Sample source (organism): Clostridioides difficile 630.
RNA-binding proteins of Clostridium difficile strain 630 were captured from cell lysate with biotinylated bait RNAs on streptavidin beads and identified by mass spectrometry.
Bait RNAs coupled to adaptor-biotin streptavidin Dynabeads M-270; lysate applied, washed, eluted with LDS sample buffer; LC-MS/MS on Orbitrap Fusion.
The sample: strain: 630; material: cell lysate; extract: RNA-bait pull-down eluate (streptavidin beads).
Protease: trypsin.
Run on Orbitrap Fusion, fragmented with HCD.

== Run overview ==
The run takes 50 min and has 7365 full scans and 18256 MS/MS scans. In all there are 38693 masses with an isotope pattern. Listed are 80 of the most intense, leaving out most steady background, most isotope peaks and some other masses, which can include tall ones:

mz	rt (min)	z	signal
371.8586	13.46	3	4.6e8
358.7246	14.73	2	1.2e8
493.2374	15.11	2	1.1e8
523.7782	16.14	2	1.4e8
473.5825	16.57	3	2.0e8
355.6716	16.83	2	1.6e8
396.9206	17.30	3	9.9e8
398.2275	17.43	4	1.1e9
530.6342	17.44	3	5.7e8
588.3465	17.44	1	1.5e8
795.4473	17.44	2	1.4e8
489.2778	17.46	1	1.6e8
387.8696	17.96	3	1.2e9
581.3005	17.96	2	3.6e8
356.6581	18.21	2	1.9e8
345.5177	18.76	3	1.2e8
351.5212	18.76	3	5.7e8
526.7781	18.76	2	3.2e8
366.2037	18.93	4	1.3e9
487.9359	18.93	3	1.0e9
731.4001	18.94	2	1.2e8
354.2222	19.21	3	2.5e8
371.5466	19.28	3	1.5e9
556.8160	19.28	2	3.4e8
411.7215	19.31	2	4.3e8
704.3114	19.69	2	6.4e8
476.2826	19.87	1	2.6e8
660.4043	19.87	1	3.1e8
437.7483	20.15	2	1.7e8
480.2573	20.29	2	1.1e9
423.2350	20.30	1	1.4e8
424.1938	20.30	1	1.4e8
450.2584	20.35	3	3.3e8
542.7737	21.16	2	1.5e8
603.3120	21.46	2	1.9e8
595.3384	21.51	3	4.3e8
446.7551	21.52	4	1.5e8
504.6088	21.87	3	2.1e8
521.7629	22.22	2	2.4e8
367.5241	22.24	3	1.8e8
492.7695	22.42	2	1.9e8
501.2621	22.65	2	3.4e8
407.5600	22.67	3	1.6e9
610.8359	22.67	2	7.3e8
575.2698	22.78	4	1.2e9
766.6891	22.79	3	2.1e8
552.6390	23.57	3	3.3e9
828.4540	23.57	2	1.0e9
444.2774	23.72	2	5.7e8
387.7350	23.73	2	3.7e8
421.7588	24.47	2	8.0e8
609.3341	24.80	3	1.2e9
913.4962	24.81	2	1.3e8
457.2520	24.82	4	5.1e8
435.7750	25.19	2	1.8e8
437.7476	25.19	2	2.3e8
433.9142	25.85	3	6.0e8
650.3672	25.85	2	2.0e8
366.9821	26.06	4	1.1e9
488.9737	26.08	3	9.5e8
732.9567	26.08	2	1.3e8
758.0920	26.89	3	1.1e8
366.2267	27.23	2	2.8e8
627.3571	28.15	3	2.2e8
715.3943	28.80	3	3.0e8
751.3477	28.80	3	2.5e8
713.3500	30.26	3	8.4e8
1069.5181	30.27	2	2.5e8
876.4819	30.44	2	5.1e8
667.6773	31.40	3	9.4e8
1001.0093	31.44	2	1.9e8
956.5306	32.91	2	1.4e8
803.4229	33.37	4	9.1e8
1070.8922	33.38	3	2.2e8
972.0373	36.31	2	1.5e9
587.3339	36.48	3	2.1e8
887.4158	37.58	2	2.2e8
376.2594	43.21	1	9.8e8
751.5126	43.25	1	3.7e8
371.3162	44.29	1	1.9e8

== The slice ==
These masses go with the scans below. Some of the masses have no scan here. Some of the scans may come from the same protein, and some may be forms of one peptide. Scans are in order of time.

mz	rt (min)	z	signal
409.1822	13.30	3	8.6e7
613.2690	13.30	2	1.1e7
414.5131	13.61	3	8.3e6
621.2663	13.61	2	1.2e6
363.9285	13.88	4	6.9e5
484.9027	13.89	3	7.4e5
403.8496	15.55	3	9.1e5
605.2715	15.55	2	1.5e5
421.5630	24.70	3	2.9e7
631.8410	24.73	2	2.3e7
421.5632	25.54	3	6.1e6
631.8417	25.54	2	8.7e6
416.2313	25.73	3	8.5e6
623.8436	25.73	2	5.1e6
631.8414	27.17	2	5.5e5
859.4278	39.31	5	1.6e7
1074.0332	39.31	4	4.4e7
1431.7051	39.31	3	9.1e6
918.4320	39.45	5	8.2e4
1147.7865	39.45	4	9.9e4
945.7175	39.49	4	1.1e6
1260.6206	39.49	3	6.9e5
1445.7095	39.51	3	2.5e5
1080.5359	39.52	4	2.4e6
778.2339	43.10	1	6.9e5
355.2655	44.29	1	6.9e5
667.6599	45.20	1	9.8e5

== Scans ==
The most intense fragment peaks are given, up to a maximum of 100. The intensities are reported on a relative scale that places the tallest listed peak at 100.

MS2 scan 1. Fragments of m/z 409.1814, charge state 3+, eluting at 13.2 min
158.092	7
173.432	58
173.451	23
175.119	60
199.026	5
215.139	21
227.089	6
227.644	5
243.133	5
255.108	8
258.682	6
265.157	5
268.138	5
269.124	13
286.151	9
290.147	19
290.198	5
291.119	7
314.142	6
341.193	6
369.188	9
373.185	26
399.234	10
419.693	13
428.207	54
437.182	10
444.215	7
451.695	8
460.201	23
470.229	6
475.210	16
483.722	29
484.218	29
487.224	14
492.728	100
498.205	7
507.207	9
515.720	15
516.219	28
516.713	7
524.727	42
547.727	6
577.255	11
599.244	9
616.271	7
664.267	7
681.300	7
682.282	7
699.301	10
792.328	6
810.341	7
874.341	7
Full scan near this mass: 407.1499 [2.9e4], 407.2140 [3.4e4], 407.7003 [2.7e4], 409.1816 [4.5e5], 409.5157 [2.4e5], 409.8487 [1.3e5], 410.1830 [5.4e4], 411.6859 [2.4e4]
Proposed peptide: LERM(+15.99)ENM(+15.99)DR
Confidence: 0.98
Fragment matches: 175.12: y1; 290.15: y2; 437.18: y3; 243.13: b2; 399.23: b3; 158.09: y1-NH3; 373.19: y3-CH4SO; 487.22: y4-CH4SO; 616.27: y5-CH4SO; 547.73: y8-H2O++; 215.14: a2

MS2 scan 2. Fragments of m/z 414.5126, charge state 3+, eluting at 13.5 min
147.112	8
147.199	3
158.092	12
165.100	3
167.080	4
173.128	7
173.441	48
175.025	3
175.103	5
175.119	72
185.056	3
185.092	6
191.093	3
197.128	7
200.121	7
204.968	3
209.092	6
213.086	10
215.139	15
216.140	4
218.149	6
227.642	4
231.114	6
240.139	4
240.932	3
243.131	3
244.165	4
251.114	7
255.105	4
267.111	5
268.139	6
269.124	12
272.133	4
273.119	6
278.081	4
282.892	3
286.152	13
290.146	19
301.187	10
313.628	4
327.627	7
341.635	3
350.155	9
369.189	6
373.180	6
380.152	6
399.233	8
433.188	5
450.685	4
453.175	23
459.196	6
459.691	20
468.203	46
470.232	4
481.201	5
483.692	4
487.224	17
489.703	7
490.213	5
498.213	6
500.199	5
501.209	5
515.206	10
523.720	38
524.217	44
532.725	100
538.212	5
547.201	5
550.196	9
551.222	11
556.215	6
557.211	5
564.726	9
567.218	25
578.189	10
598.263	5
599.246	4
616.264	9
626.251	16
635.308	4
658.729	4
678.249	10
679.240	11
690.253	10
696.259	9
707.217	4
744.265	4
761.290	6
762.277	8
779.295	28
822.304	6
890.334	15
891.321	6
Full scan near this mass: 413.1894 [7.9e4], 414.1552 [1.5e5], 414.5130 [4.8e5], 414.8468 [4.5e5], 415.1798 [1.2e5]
Compared with scan 1, the neutral mass is about 15.99 Da heavier. Shared peaks include scan 1's b2, b3, y1 and y2. Shifted by that mass: scan 1's y3 to 453.18.
Proposed peptide: LERM(+15.99)ENM(+31.99)DR
Confidence: 0.90
Fragment matches: 175.12: y1; 290.15: y2; 453.18: y3; 567.22: y4; 696.26: y5; 500.20: y7++; 564.73: y8++; 243.13: b2; 399.23: b3; 200.12: b3++; 158.09: y1-NH3; 272.13: y2-H2O; 273.12: y2-NH3; 550.20: y4-NH3; 678.25: y5-H2O; 679.24: y5-NH3; 779.30: y6-CH4SO; 468.20: y7-CH4SO++; 532.73: y8-CH4SO++; 556.22: y8-NH3++; 215.14: a2; 433.19: ERM(+15.99) internal; 216.14: a2 isotope

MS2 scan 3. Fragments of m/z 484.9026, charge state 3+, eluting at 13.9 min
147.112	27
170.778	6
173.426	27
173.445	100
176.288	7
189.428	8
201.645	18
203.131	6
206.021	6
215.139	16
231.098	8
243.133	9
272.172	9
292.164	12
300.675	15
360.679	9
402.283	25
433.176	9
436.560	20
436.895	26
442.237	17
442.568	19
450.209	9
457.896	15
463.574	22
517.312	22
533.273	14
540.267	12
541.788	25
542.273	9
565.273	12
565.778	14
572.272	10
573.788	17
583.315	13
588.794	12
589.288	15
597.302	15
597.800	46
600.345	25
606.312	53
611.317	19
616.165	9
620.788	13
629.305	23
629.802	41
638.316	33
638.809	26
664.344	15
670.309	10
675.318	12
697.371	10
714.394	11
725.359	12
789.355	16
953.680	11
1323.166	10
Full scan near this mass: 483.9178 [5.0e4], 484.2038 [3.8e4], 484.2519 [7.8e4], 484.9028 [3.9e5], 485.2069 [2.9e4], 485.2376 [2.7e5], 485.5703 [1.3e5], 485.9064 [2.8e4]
Against scan 1, this peptide measures about 227.16 Da heavier. The peaks in common include that scan's b2. Moved by the same mass: scan 1's y1 to 402.28 (y3 here), y2 to 517.31 (y4 here), y3 to 664.34 (y5 here).
Proposed peptide: LERM(+15.99)ENM(+15.99)DRVK
Confidence: 0.99
Fragment matches: 147.11: y1; 402.28: y3; 201.65: y3++; 517.31: y4; 664.34: y5; 670.31: y10++; 243.13: b2; 675.32: b5; 789.36: b6; 600.35: y5-CH4SO; 714.39: y6-CH4SO; 611.32: b5-CH4SO; 725.36: b6-CH4SO; 215.14: a2

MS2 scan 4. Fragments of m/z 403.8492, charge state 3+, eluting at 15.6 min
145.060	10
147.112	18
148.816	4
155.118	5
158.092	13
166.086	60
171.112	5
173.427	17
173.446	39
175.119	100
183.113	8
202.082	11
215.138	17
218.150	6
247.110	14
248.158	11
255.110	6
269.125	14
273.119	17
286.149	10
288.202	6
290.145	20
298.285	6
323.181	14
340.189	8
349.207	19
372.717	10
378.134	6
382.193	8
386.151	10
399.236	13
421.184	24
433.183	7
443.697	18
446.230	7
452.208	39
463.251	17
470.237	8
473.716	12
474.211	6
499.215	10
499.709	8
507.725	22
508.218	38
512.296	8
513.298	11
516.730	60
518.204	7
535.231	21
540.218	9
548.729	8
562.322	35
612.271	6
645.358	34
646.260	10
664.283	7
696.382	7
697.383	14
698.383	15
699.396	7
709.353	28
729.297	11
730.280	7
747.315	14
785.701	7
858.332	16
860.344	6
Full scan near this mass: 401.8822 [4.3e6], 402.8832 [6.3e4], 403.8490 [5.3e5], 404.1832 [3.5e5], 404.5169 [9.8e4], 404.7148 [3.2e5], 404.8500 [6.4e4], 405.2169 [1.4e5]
Compared with scan 1, the neutral mass is about 16.00 Da lighter. Shared peaks include that scan's b3, y1 and y2. Moved by the same mass: scan 1's y3 to 421.18.
Proposed peptide: LERM(+15.99)ENMDR
Confidence: 0.99
Fragment matches: 175.12: y1; 290.15: y2; 421.18: y3; 535.23: y4; 548.73: y8++; 399.24: b3; 158.09: y1-NH3; 273.12: y2-NH3; 518.20: y4-NH3; 646.26: y5-H2O; 516.73: y8-CH4SO++; 540.22: y8-NH3++; 215.14: a2; 433.18: ERM(+15.99) internal

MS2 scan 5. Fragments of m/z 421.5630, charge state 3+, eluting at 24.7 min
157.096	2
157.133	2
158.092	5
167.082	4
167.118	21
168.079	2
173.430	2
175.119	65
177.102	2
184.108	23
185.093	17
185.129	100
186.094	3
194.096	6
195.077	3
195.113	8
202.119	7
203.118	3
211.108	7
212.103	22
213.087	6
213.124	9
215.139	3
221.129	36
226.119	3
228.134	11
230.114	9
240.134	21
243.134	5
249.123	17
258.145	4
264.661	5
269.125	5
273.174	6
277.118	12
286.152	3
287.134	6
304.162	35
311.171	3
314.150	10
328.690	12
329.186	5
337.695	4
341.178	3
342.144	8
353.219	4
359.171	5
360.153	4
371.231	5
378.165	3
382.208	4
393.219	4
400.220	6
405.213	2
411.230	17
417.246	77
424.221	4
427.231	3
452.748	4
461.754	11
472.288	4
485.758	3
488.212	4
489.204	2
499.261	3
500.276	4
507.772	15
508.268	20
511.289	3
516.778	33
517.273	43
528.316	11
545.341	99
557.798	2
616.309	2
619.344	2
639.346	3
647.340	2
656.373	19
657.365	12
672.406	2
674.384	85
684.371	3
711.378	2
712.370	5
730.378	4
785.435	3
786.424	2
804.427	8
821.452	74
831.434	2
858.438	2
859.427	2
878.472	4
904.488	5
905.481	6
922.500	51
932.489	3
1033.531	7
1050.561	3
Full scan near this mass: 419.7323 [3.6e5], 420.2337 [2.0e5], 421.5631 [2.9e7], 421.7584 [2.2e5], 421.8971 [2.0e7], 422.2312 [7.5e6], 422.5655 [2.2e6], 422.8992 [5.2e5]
Proposed peptide: (+42.01)-AVQTFEKLER
Confidence: 0.85
Runners-up: other [0.15]
Fragment matches: 175.12: y1; 304.16: y2; 417.25: y3; 545.34: y4; 273.17: y4++; 674.38: y5; 337.70: y5++; 821.45: y6; 411.23: y6++; 922.50: y7; 461.75: y7++; 1050.56: y8; 213.12: b2; 158.09: y1-NH3; 286.15: y2-H2O; 287.13: y2-NH3; 400.22: y3-NH3; 528.32: y4-NH3; 264.66: y4-NH3++; 656.37: y5-H2O; 328.69: y5-H2O++; 804.43: y6-NH3; 904.49: y7-H2O; 905.48: y7-NH3; 452.75: y7-H2O++; 1033.53: y8-NH3; 516.78: y8-H2O++; 517.27: y8-NH3++; 195.11: b2-H2O; 424.22: b4-H2O; 185.13: a2; 202.12: QT-CO internal; 212.10: QT-H2O internal; 215.14: LE-CO internal; 221.13: TF-CO internal; 228.13: VQ internal; 230.11: QT internal; 240.13: EK-H2O internal; 243.13: LE internal; 249.12: TF internal; 258.15: EK internal; 277.12: FE internal; 353.22: EKL-H2O internal; 360.15: TFE-H2O internal; 371.23: EKL internal; 378.17: TFE internal; 405.21: FEK internal

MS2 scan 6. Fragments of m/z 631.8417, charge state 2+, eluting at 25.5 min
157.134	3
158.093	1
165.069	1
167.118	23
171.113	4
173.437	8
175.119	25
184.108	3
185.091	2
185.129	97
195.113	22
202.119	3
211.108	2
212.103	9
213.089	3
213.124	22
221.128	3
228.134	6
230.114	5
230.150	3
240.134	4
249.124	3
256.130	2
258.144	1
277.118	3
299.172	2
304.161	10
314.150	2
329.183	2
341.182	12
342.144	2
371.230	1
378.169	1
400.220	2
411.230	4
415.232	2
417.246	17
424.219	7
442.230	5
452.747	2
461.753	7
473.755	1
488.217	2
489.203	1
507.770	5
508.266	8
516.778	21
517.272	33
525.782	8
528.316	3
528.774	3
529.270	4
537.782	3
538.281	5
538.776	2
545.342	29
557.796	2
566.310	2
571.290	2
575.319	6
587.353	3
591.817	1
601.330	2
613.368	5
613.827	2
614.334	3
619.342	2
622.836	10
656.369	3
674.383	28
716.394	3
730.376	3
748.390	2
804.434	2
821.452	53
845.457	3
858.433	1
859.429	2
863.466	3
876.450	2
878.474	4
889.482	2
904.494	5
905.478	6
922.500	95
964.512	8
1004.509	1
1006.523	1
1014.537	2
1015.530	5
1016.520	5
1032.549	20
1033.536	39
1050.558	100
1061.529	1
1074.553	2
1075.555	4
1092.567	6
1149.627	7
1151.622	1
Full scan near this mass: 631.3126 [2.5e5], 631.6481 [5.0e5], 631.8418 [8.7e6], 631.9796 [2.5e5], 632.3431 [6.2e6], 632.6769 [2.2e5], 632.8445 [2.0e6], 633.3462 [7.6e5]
The same neutral mass as scan 5, at another charge. Recurring here: that scan's y3, y4, y5, y6, y6++, y7, y7++ and y8.
Proposed peptide: (+42.01)-AVQTFEKLER
Confidence: 0.90
Fragment matches: 175.12: y1; 304.16: y2; 417.25: y3; 545.34: y4; 674.38: y5; 821.45: y6; 411.23: y6++; 922.50: y7; 461.75: y7++; 1050.56: y8; 525.78: y8++; 1149.63: y9; 575.32: y9++; 213.12: b2; 341.18: b3; 442.23: b4; 158.09: y1-NH3; 400.22: y3-NH3; 528.32: y4-NH3; 656.37: y5-H2O; 329.18: y5-NH3++; 904.49: y7-H2O; 905.48: y7-NH3; 452.75: y7-H2O++; 1032.55: y8-H2O; 1033.54: y8-NH3; 516.78: y8-H2O++; 517.27: y8-NH3++; 566.31: y9-H2O++; 195.11: b2-H2O; 424.22: b4-H2O; 571.29: b5-H2O; 185.13: a2; 622.84: prec-H2O++; 202.12: QT-CO internal; 212.10: QT-H2O internal; 221.13: TF-CO internal; 228.13: VQ internal; 230.11: QT internal; 230.15: EK-CO internal; 240.13: EK-H2O internal; 249.12: TF internal; 258.14: EK internal; 277.12: FE internal; 371.23: EKL internal; 378.17: TFE internal

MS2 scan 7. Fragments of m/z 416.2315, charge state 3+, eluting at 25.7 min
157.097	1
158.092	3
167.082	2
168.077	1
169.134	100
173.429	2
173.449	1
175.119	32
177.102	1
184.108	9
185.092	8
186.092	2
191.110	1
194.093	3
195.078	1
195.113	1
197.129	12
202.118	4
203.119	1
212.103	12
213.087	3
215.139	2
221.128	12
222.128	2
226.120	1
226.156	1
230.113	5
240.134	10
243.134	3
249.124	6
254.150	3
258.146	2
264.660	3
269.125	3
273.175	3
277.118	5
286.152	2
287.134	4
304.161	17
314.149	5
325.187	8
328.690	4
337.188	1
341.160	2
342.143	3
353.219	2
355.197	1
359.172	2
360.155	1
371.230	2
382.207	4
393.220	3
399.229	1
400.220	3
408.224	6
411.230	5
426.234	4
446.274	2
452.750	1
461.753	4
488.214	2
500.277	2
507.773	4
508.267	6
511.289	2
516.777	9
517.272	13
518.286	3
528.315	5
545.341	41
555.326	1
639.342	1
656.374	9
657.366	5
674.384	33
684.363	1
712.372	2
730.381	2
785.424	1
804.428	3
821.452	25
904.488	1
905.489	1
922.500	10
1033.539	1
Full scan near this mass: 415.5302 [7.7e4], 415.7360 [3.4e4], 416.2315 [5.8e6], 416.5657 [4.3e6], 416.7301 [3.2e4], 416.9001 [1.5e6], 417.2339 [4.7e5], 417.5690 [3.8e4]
Against scan 5, this peptide measures about 15.99 Da lighter. Shared peaks include scan 5's y2, y4, y4++, y5, y6, y6++, y7 and y7++. Shifted by that mass: scan 5's b2 to 197.13.
Proposed peptide: (+26.02)-AVQTFEKLER
Confidence: 0.85
Runners-up: other [0.15]
Fragment matches: 175.12: y1; 304.16: y2; 545.34: y4; 273.18: y4++; 674.38: y5; 821.45: y6; 411.23: y6++; 922.50: y7; 461.75: y7++; 197.13: b2; 325.19: b3; 426.23: b4; 158.09: y1-NH3; 286.15: y2-H2O; 287.13: y2-NH3; 400.22: y3-NH3; 528.32: y4-NH3; 264.66: y4-NH3++; 656.37: y5-H2O; 328.69: y5-H2O++; 804.43: y6-NH3; 904.49: y7-H2O; 452.75: y7-H2O++; 1033.54: y8-NH3; 516.78: y8-H2O++; 517.27: y8-NH3++; 408.22: b4-H2O; 169.13: a2; 202.12: QT-CO internal; 212.10: QT-H2O internal; 215.14: LE-CO internal; 221.13: TF-CO internal; 230.11: QT internal; 240.13: EK-H2O internal; 243.13: LE internal; 249.12: TF internal; 258.15: EK internal; 277.12: FE internal; 353.22: EKL-H2O internal; 371.23: EKL internal; 905.49: y7-H2O isotope

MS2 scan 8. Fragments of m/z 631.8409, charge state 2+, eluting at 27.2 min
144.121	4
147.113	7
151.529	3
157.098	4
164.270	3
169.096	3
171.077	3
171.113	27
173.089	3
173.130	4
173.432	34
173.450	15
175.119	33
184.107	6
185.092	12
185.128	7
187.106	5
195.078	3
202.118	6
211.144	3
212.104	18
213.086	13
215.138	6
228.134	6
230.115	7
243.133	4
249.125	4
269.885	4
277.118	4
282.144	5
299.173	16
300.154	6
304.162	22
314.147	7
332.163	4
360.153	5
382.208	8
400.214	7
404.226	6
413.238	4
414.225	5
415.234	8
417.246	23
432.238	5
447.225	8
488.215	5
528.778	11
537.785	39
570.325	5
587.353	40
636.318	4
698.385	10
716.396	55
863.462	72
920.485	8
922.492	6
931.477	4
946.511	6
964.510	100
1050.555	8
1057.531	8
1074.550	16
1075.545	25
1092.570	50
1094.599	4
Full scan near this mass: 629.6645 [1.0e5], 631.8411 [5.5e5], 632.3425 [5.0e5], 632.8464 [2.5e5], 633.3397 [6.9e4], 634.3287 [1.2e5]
Same neutral mass as scan 5, at another charge, but 2 min later. A modification may sit on another residue here, which would move the fragments between the two sites. Recurring here: scan 5's y1, y2 and y3.
Proposed peptide: AVQTFEK(+42.01)LER
Confidence: 0.90
Fragment matches: 175.12: y1; 304.16: y2; 417.25: y3; 587.35: y4; 716.40: y5; 863.46: y6; 432.24: y6++; 964.51: y7; 1092.57: y8; 171.11: b2; 299.17: b3; 570.33: y4-NH3; 698.39: y5-H2O; 1074.55: y8-H2O; 1075.55: y8-NH3; 537.79: y8-H2O++; 282.14: b3-NH3; 382.21: b4-H2O; 202.12: QT-CO internal; 212.10: QT-H2O internal; 215.14: LE-CO internal; 228.13: VQ internal; 230.12: QT internal; 243.13: LE internal; 249.13: TF internal; 277.12: FE internal; 300.15: EK(+42.01) internal; 413.24: EK(+42.01)L internal; 447.23: FEK(+42.01) internal

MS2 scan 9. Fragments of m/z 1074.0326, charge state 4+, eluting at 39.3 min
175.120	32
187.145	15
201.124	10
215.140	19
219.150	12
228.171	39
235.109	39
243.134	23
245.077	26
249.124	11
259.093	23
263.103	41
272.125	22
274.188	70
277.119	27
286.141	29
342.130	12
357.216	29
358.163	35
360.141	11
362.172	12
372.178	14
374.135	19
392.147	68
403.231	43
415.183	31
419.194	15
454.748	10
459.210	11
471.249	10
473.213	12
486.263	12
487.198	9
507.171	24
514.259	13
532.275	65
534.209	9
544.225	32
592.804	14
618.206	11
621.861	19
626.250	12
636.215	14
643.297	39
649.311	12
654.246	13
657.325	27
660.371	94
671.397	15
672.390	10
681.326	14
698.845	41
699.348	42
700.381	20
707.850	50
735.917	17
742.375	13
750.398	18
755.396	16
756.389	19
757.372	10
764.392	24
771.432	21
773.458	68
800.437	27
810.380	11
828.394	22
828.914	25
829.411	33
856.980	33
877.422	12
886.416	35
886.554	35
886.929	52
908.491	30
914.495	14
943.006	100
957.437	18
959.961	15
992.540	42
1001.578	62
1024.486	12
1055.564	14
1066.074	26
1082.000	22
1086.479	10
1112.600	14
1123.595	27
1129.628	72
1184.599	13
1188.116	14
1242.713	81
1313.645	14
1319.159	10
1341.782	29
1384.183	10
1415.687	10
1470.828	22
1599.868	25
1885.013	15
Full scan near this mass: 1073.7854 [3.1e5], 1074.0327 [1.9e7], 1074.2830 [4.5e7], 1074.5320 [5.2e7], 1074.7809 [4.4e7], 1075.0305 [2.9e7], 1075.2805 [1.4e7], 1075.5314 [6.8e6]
Proposed peptide: VKEETLAHFEETLEDFEDFVGDIEEVLQDIIKEEVR
Confidence: 0.99
Fragment matches: 175.12: y1; 274.19: y2; 403.23: y3; 532.28: y4; 660.37: y5; 773.46: y6; 1001.58: y8; 1129.63: y9; 1242.71: y10; 621.86: y10++; 1341.78: y11; 671.40: y11++; 1470.83: y12; 735.92: y12++; 1599.87: y13; 800.44: y13++; 856.98: y14++; 914.50: y15++; 1885.01: y16; 943.01: y16++; 992.54: y17++; 1066.07: y18++; 1123.60: y19++; 1188.12: y20++; 1319.16: y22++; 228.17: b2; 357.22: b3; 486.26: b4; 771.43: b7; 908.49: b8; 454.75: b8++; 1055.56: b9; 1184.60: b10; 592.80: b10++; 1313.65: b11; 657.33: b11++; 707.85: b12++; 764.39: b13++; 828.91: b14++; 959.96: b16++; 1024.49: b17++; 1082.00: b18++; 1112.60: y9-NH3; 698.85: b12-H2O++; 877.42: b15-H2O++; 187.15: TL-CO internal; 215.14: TL internal; 235.11: DF-CO internal; 243.13: LE internal; 245.08: ED internal; 249.12: FE-CO internal; 259.09: EE internal; 263.10: DF internal; 272.13: VGD internal; 277.12: FE internal; 286.14: GDI internal; 342.13: EET-H2O internal; 358.16: LED internal; 360.14: EET internal; 362.17: DFV internal; 372.18: IEE internal; 374.14: EDF-H2O internal; 392.15: EDF internal; 415.18: GDIE internal; 419.19: DFVG internal; 459.21: TLED internal; 471.25: IEEV internal; 699.35: b12-H2O++ isotope; 829.41: b14++ isotope

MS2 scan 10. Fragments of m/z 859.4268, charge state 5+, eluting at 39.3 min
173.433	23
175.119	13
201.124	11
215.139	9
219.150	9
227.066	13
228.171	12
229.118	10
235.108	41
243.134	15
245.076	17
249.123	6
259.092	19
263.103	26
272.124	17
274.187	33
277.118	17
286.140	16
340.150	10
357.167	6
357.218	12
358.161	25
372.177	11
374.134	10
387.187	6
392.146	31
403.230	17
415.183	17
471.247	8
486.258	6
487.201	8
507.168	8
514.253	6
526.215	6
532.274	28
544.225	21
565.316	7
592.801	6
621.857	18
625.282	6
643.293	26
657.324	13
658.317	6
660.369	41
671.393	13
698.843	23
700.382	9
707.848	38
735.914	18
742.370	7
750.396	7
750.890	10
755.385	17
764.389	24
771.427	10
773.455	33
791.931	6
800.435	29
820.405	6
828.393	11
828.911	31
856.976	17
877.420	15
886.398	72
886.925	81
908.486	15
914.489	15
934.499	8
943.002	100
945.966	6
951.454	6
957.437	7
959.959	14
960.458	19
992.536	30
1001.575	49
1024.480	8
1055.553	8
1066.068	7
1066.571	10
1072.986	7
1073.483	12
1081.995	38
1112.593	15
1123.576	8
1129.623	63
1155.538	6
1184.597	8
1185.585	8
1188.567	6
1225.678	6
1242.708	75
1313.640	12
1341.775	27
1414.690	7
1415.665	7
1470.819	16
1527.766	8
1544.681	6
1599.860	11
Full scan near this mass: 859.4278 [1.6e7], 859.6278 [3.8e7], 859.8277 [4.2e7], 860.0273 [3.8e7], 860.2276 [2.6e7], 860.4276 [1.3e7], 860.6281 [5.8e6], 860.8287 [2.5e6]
Same neutral mass as scan 9, at another charge and at about the same time. The peaks in common include scan 9's y13, y13++, y14++, y15++, y16++, y17++, y18++ and y19++.
Proposed peptide: VKEETLAHFEETLEDFEDFVGDIEEVLQDIIKEEVR
Confidence: 0.99
Fragment matches: 175.12: y1; 274.19: y2; 403.23: y3; 532.27: y4; 660.37: y5; 773.46: y6; 1129.62: y9; 565.32: y9++; 1242.71: y10; 621.86: y10++; 1341.78: y11; 671.39: y11++; 1470.82: y12; 735.91: y12++; 1599.86: y13; 800.44: y13++; 856.98: y14++; 914.49: y15++; 943.00: y16++; 992.54: y17++; 1066.07: y18++; 1123.58: y19++; 228.17: b2; 357.22: b3; 486.26: b4; 771.43: b7; 908.49: b8; 1055.55: b9; 1184.60: b10; 592.80: b10++; 1313.64: b11; 657.32: b11++; 1414.69: b12; 707.85: b12++; 1527.77: b13; 764.39: b13++; 828.91: b14++; 959.96: b16++; 1024.48: b17++; 1082.00: b18++; 1155.54: b19++; 1112.59: y9-NH3; 1225.68: y10-NH3; 698.84: b12-H2O++; 755.39: b13-H2O++; 820.41: b14-NH3++; 877.42: b15-H2O++; 951.45: b16-NH3++; 1072.99: b18-H2O++; 1073.48: b18-NH3++; 201.12: DI-CO internal; 215.14: TL internal; 227.07: ED-H2O internal; 229.12: DI internal; 235.11: DF-CO internal; 243.13: LE internal; 245.08: ED internal; 249.12: FE-CO internal; 259.09: EE internal; 263.10: DF internal; 272.12: VGD internal; 277.12: FE internal; 286.14: GDI internal; 340.15: LED-H2O internal; 358.16: LED internal; 372.18: IEE internal; 374.13: EDF-H2O internal; 387.19: KEE internal; 392.15: EDF internal; 415.18: GDIE internal; 471.25: IEEV internal; 960.46: b16++ isotope; 1066.57: y18++ isotope

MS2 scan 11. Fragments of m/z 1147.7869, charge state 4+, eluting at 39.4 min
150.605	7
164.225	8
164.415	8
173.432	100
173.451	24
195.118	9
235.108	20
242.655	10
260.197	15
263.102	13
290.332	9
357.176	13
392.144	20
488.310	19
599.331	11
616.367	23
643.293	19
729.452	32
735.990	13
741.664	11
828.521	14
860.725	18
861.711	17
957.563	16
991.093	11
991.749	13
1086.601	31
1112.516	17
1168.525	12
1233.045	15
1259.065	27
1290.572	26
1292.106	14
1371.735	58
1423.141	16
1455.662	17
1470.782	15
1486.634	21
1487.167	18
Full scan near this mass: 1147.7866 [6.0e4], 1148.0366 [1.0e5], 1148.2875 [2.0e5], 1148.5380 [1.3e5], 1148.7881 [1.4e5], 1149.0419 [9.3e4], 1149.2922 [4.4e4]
Proposed peptide: M(+15.99)ENM(+15.99)DRVKEETLAHFEETLEDFEDFVGDIEEVLQDIIK
Confidence: 0.90
Fragment matches: 260.20: y2; 488.31: y4; 616.37: y5; 729.45: y6; 828.52: y7; 957.56: y8; 1086.60: y9; 1371.74: y12; 1470.78: y13; 741.66: b18+++; 1168.53: b19++; 1233.05: b20++; 1290.57: b21++; 860.73: b21+++; 991.09: b24+++; 599.33: y5-NH3; 235.11: DF-CO internal; 263.10: DF internal; 357.18: LQD internal; 392.14: EDF internal

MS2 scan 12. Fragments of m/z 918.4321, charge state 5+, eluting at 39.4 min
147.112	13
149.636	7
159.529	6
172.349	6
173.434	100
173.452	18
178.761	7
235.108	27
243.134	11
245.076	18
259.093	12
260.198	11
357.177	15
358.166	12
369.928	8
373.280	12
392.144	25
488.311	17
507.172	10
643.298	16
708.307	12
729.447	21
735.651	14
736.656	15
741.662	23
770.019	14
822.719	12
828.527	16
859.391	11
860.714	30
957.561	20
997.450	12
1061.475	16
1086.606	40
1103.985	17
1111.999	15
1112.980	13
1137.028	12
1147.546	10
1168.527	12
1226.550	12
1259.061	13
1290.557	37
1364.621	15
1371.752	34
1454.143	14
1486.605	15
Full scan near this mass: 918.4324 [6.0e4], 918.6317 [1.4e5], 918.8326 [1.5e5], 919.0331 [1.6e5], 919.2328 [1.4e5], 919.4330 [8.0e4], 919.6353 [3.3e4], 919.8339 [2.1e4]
Same neutral mass as scan 11, in a different charge state and at about the same time. Shared peaks include scan 11's b21+++, y2, y4, y6, y7, y8, y9 and y12.
Proposed peptide: M(+15.99)ENM(+15.99)DRVKEETLAHFEETLEDFEDFVGDIEEVLQDIIK
Confidence: 0.90
Fragment matches: 147.11: y1; 260.20: y2; 373.28: y3; 488.31: y4; 729.45: y6; 828.53: y7; 957.56: y8; 1086.61: y9; 1371.75: y12; 1061.48: b17++; 1112.00: b18++; 741.66: b18+++; 1168.53: b19++; 1290.56: b21++; 860.71: b21+++; 357.18: LQD internal; 392.14: EDF internal; 507.17: DFED internal

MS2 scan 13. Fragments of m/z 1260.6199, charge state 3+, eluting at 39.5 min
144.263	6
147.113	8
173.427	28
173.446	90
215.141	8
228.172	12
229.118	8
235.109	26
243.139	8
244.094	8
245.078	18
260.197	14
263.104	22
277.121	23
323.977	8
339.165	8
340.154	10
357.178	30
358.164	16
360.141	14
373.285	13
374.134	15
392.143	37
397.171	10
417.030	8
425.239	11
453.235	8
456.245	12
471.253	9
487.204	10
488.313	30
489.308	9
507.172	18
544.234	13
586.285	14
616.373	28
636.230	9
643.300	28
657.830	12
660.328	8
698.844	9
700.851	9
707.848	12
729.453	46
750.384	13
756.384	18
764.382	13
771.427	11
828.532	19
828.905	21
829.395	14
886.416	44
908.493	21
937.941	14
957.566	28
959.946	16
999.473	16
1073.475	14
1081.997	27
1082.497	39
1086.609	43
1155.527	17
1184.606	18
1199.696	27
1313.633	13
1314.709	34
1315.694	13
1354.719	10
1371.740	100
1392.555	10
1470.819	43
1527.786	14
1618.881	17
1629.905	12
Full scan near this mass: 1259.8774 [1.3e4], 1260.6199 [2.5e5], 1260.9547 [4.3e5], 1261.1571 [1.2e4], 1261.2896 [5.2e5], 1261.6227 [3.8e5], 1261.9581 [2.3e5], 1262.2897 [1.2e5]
Against scan 10, this peptide measures about 513.26 Da lighter. Recurring here: scan 10's b11, b12++, b13, b13++, b14++, b16++, b18++ and b19++. Shifted by that mass: scan 10's y5 to 147.11 (y1 here), y6 to 260.20 (y2 here), y9 to 616.37 (y5 here), y10 to 729.45 (y6 here), y11 to 828.53 (y7 here).
Proposed peptide: VKEETLAHFEETLEDFEDFVGDIEEVLQDIIK
Confidence: 0.99
Fragment matches: 147.11: y1; 260.20: y2; 373.29: y3; 488.31: y4; 616.37: y5; 729.45: y6; 828.53: y7; 957.57: y8; 1086.61: y9; 1199.70: y10; 1314.71: y11; 1371.74: y12; 1470.82: y13; 228.17: b2; 771.43: b7; 908.49: b8; 1184.61: b10; 1313.63: b11; 707.85: b12++; 1527.79: b13; 764.38: b13++; 828.91: b14++; 886.42: b15++; 959.95: b16++; 1082.00: b18++; 1155.53: b19++; 1354.72: y12-NH3; 698.84: b12-H2O++; 1073.48: b18-NH3++; 215.14: TL internal; 229.12: DI internal; 235.11: DF-CO internal; 244.09: QD internal; 245.08: ED internal; 263.10: DF internal; 277.12: FE internal; 340.15: LED-H2O internal; 357.18: LQD internal; 358.16: LED internal; 360.14: EET internal; 456.25: VLQD internal; 487.20: DIEE internal; 507.17: DFED internal; 1082.50: b18++ isotope

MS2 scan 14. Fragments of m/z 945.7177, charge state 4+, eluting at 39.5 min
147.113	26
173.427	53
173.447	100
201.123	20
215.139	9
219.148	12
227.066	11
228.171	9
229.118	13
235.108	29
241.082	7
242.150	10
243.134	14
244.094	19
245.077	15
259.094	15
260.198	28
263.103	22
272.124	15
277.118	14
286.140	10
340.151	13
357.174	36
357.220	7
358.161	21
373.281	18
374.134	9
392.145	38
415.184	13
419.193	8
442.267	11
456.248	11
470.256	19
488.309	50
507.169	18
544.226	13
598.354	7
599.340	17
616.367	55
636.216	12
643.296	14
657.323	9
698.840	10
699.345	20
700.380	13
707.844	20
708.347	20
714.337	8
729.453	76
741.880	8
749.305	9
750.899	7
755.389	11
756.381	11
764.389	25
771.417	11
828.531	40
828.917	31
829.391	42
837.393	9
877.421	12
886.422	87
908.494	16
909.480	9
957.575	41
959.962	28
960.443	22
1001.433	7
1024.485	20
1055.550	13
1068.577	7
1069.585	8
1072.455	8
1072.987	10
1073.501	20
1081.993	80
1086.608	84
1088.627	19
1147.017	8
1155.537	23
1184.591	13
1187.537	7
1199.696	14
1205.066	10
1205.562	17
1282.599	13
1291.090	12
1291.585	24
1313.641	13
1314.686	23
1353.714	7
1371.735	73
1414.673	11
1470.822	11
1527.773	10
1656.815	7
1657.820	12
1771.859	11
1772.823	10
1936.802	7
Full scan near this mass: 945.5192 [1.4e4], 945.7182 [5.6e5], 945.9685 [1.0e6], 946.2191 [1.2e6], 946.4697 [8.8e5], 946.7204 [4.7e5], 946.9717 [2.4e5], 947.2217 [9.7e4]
The same neutral mass as scan 13, at another charge and at about the same time. Shared peaks include that scan's y5, y6, y7, y8, y9, y10, y12 and y13.
Proposed peptide: VKEETLAHFEETLEDFEDFVGDIEEVLQDIIK
Confidence: 0.99
Fragment matches: 147.11: y1; 260.20: y2; 373.28: y3; 488.31: y4; 616.37: y5; 729.45: y6; 828.53: y7; 957.58: y8; 1086.61: y9; 1199.70: y10; 1371.74: y12; 1470.82: y13; 228.17: b2; 357.22: b3; 700.38: b6; 771.42: b7; 908.49: b8; 1055.55: b9; 1184.59: b10; 1313.64: b11; 657.32: b11++; 1414.67: b12; 707.84: b12++; 1527.77: b13; 764.39: b13++; 1656.82: b14; 828.92: b14++; 1771.86: b15; 886.42: b15++; 959.96: b16++; 1024.49: b17++; 1081.99: b18++; 1155.54: b19++; 1205.07: b20++; 1291.09: b22++; 598.35: y5-H2O; 599.34: y5-NH3; 1068.58: y9-H2O; 1069.59: y9-NH3; 1353.71: y12-H2O; 698.84: b12-H2O++; 699.35: b12-NH3++; 755.39: b13-H2O++; 877.42: b15-H2O++; 1072.99: b18-H2O++; 1147.02: b19-NH3++; 201.12: DI-CO internal; 215.14: TL internal; 227.07: ED-H2O internal; 229.12: DI internal; 235.11: DF-CO internal; 241.08: EE-H2O internal; 242.15: LQ internal; 243.13: LE internal; 244.09: QD internal; 245.08: ED internal; 259.09: EE internal; 263.10: DF internal; 272.12: VGD internal; 277.12: FE internal; 286.14: GDI internal; 340.15: LED-H2O internal; 358.16: LED internal; 374.13: EDF-H2O internal; 392.15: EDF internal; 415.18: GDIE internal; 419.19: DFVG internal; 456.25: VLQD internal; 708.35: b12++ isotope; 1205.56: b20++ isotope; 1291.59: b22++ isotope; 1657.82: b14 isotope

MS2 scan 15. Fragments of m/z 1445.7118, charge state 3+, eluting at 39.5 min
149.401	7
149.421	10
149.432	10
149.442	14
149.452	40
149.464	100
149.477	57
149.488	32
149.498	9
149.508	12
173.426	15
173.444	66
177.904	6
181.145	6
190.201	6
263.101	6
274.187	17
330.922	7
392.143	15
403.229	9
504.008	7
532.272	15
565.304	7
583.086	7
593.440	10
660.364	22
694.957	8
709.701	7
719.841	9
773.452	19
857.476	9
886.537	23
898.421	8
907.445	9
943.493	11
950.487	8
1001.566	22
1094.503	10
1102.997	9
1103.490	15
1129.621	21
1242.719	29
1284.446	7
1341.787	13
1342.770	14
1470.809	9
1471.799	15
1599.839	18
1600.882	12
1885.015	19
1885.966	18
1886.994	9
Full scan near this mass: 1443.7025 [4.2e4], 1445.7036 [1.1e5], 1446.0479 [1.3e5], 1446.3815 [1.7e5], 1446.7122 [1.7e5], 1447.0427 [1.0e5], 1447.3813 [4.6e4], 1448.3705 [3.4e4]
Proposed peptide: not identified

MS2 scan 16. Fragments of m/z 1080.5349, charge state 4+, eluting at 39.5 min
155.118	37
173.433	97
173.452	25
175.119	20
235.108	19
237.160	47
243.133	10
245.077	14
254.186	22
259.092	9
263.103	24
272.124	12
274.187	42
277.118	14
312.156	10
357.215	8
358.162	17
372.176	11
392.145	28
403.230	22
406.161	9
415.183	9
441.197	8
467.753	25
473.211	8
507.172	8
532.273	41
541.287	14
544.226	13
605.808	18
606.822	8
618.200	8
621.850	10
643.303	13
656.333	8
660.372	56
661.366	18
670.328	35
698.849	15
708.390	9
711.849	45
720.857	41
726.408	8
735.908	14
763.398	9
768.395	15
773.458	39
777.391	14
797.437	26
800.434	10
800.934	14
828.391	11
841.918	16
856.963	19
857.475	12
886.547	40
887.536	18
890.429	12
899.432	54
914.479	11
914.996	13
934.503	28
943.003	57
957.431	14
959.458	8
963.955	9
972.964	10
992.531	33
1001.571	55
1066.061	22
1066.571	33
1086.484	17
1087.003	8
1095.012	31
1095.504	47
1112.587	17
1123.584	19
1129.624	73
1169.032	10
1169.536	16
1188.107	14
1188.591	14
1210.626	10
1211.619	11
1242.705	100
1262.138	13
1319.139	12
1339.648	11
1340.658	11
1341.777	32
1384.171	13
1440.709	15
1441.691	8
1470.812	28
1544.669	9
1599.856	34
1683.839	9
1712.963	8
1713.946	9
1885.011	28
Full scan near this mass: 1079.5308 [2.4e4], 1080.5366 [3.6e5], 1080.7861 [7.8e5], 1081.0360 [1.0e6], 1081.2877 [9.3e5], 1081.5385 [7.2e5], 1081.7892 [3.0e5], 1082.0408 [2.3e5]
Compared with scan 9, this peptide measures about 26.01 Da heavier. The peaks in common include scan 9's y15++, y16, y16++, y17++, y18++, y19++, y20++ and y22++. Moved by the same mass, divided by the ion's charge: that scan's b2 to 254.19, b7 to 797.44, b8 to 934.50, b8++ to 467.75, b10 to 1210.63.
Proposed peptide: (+26.02)-VKEETLAHFEETLEDFEDFVGDIEEVLQDIIKEEVR
Confidence: 0.65
Runners-up: other [0.35]
Fragment matches: 175.12: y1; 274.19: y2; 403.23: y3; 532.27: y4; 660.37: y5; 773.46: y6; 886.55: y7; 1001.57: y8; 1129.62: y9; 1242.71: y10; 621.85: y10++; 1341.78: y11; 1470.81: y12; 735.91: y12++; 1599.86: y13; 800.43: y13++; 1712.96: y14; 856.96: y14++; 914.48: y15++; 1885.01: y16; 943.00: y16++; 992.53: y17++; 1066.06: y18++; 1123.58: y19++; 1188.11: y20++; 1319.14: y22++; 254.19: b2; 726.41: b6; 797.44: b7; 934.50: b8; 467.75: b8++; 541.29: b9++; 1210.63: b10; 605.81: b10++; 1339.65: b11; 670.33: b11++; 1440.71: b12; 720.86: b12++; 777.39: b13++; 841.92: b14++; 899.43: b15++; 972.96: b16++; 1095.01: b18++; 1112.59: y9-NH3; 237.16: b2-NH3; 708.39: b6-H2O; 711.85: b12-H2O++; 768.40: b13-H2O++; 890.43: b15-H2O++; 963.96: b16-H2O++; 1086.48: b18-NH3++; 235.11: DF-CO internal; 243.13: LE internal; 245.08: ED internal; 259.09: EE internal; 263.10: DF internal; 272.12: VGD internal; 277.12: FE internal; 358.16: LED internal; 372.18: IEE internal; 392.15: EDF internal; 406.16: FEE internal; 415.18: GDIE internal; 507.17: DFED internal; 800.93: y13++ isotope; 1066.57: y18++ isotope; 1095.50: b18++ isotope; 1211.62: b10 isotope; 1340.66: b11 isotope

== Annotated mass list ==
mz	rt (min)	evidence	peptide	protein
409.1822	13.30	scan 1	LERM(+15.99)ENM(+15.99)DR	pnp
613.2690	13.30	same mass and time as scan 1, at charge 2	LERM(+15.99)ENM(+15.99)DR	pnp
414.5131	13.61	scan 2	LERM(+15.99)ENM(+31.99)DR	pnp
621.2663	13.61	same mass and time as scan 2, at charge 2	LERM(+15.99)ENM(+31.99)DR	pnp
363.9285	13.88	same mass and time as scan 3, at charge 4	LERM(+15.99)ENM(+15.99)DRVK	pnp
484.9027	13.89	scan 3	LERM(+15.99)ENM(+15.99)DRVK	pnp
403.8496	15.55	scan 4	LERM(+15.99)ENMDR	pnp
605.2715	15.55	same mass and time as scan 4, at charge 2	LERM(+15.99)ENMDR	pnp
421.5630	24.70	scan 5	(+42.01)-AVQTFEKLER	pnp
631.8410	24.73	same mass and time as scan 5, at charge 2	(+42.01)-AVQTFEKLER	pnp
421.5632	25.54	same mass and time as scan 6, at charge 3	(+42.01)-AVQTFEKLER	pnp
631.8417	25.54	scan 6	(+42.01)-AVQTFEKLER	pnp
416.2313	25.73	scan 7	(+26.02)-AVQTFEKLER	pnp
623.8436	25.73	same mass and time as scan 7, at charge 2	(+26.02)-AVQTFEKLER	pnp
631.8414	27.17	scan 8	AVQTFEK(+42.01)LER	pnp
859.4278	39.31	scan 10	VKEETLAHFEETLEDFEDFVGDIEEVLQDIIKEEVR	pnp
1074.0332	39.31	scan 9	VKEETLAHFEETLEDFEDFVGDIEEVLQDIIKEEVR	pnp
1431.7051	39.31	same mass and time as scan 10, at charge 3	VKEETLAHFEETLEDFEDFVGDIEEVLQDIIKEEVR	pnp
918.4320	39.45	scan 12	M(+15.99)ENM(+15.99)DRVKEETLAHFEETLEDFEDFVGDIEEVLQDIIK	pnp
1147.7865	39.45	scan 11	M(+15.99)ENM(+15.99)DRVKEETLAHFEETLEDFEDFVGDIEEVLQDIIK	pnp
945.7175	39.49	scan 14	VKEETLAHFEETLEDFEDFVGDIEEVLQDIIK	pnp
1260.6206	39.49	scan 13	VKEETLAHFEETLEDFEDFVGDIEEVLQDIIK	pnp
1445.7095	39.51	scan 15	no label	-
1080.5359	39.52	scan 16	(+26.02)-VKEETLAHFEETLEDFEDFVGDIEEVLQDIIKEEVR (uncertain)	pnp, if the peptide is right
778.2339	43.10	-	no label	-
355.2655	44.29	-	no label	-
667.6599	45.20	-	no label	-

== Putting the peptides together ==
- Scans 1, 2, 3, 4, 5, 6, 7, 8, 9, 10, 11, 12, 13 and 14: 6 peptides of Polyribonucleotide nucleotidyltransferase (pnp, Q18BI4). These scans cover residues 257-308 of its 703 residues. Scan 16 may belong here too.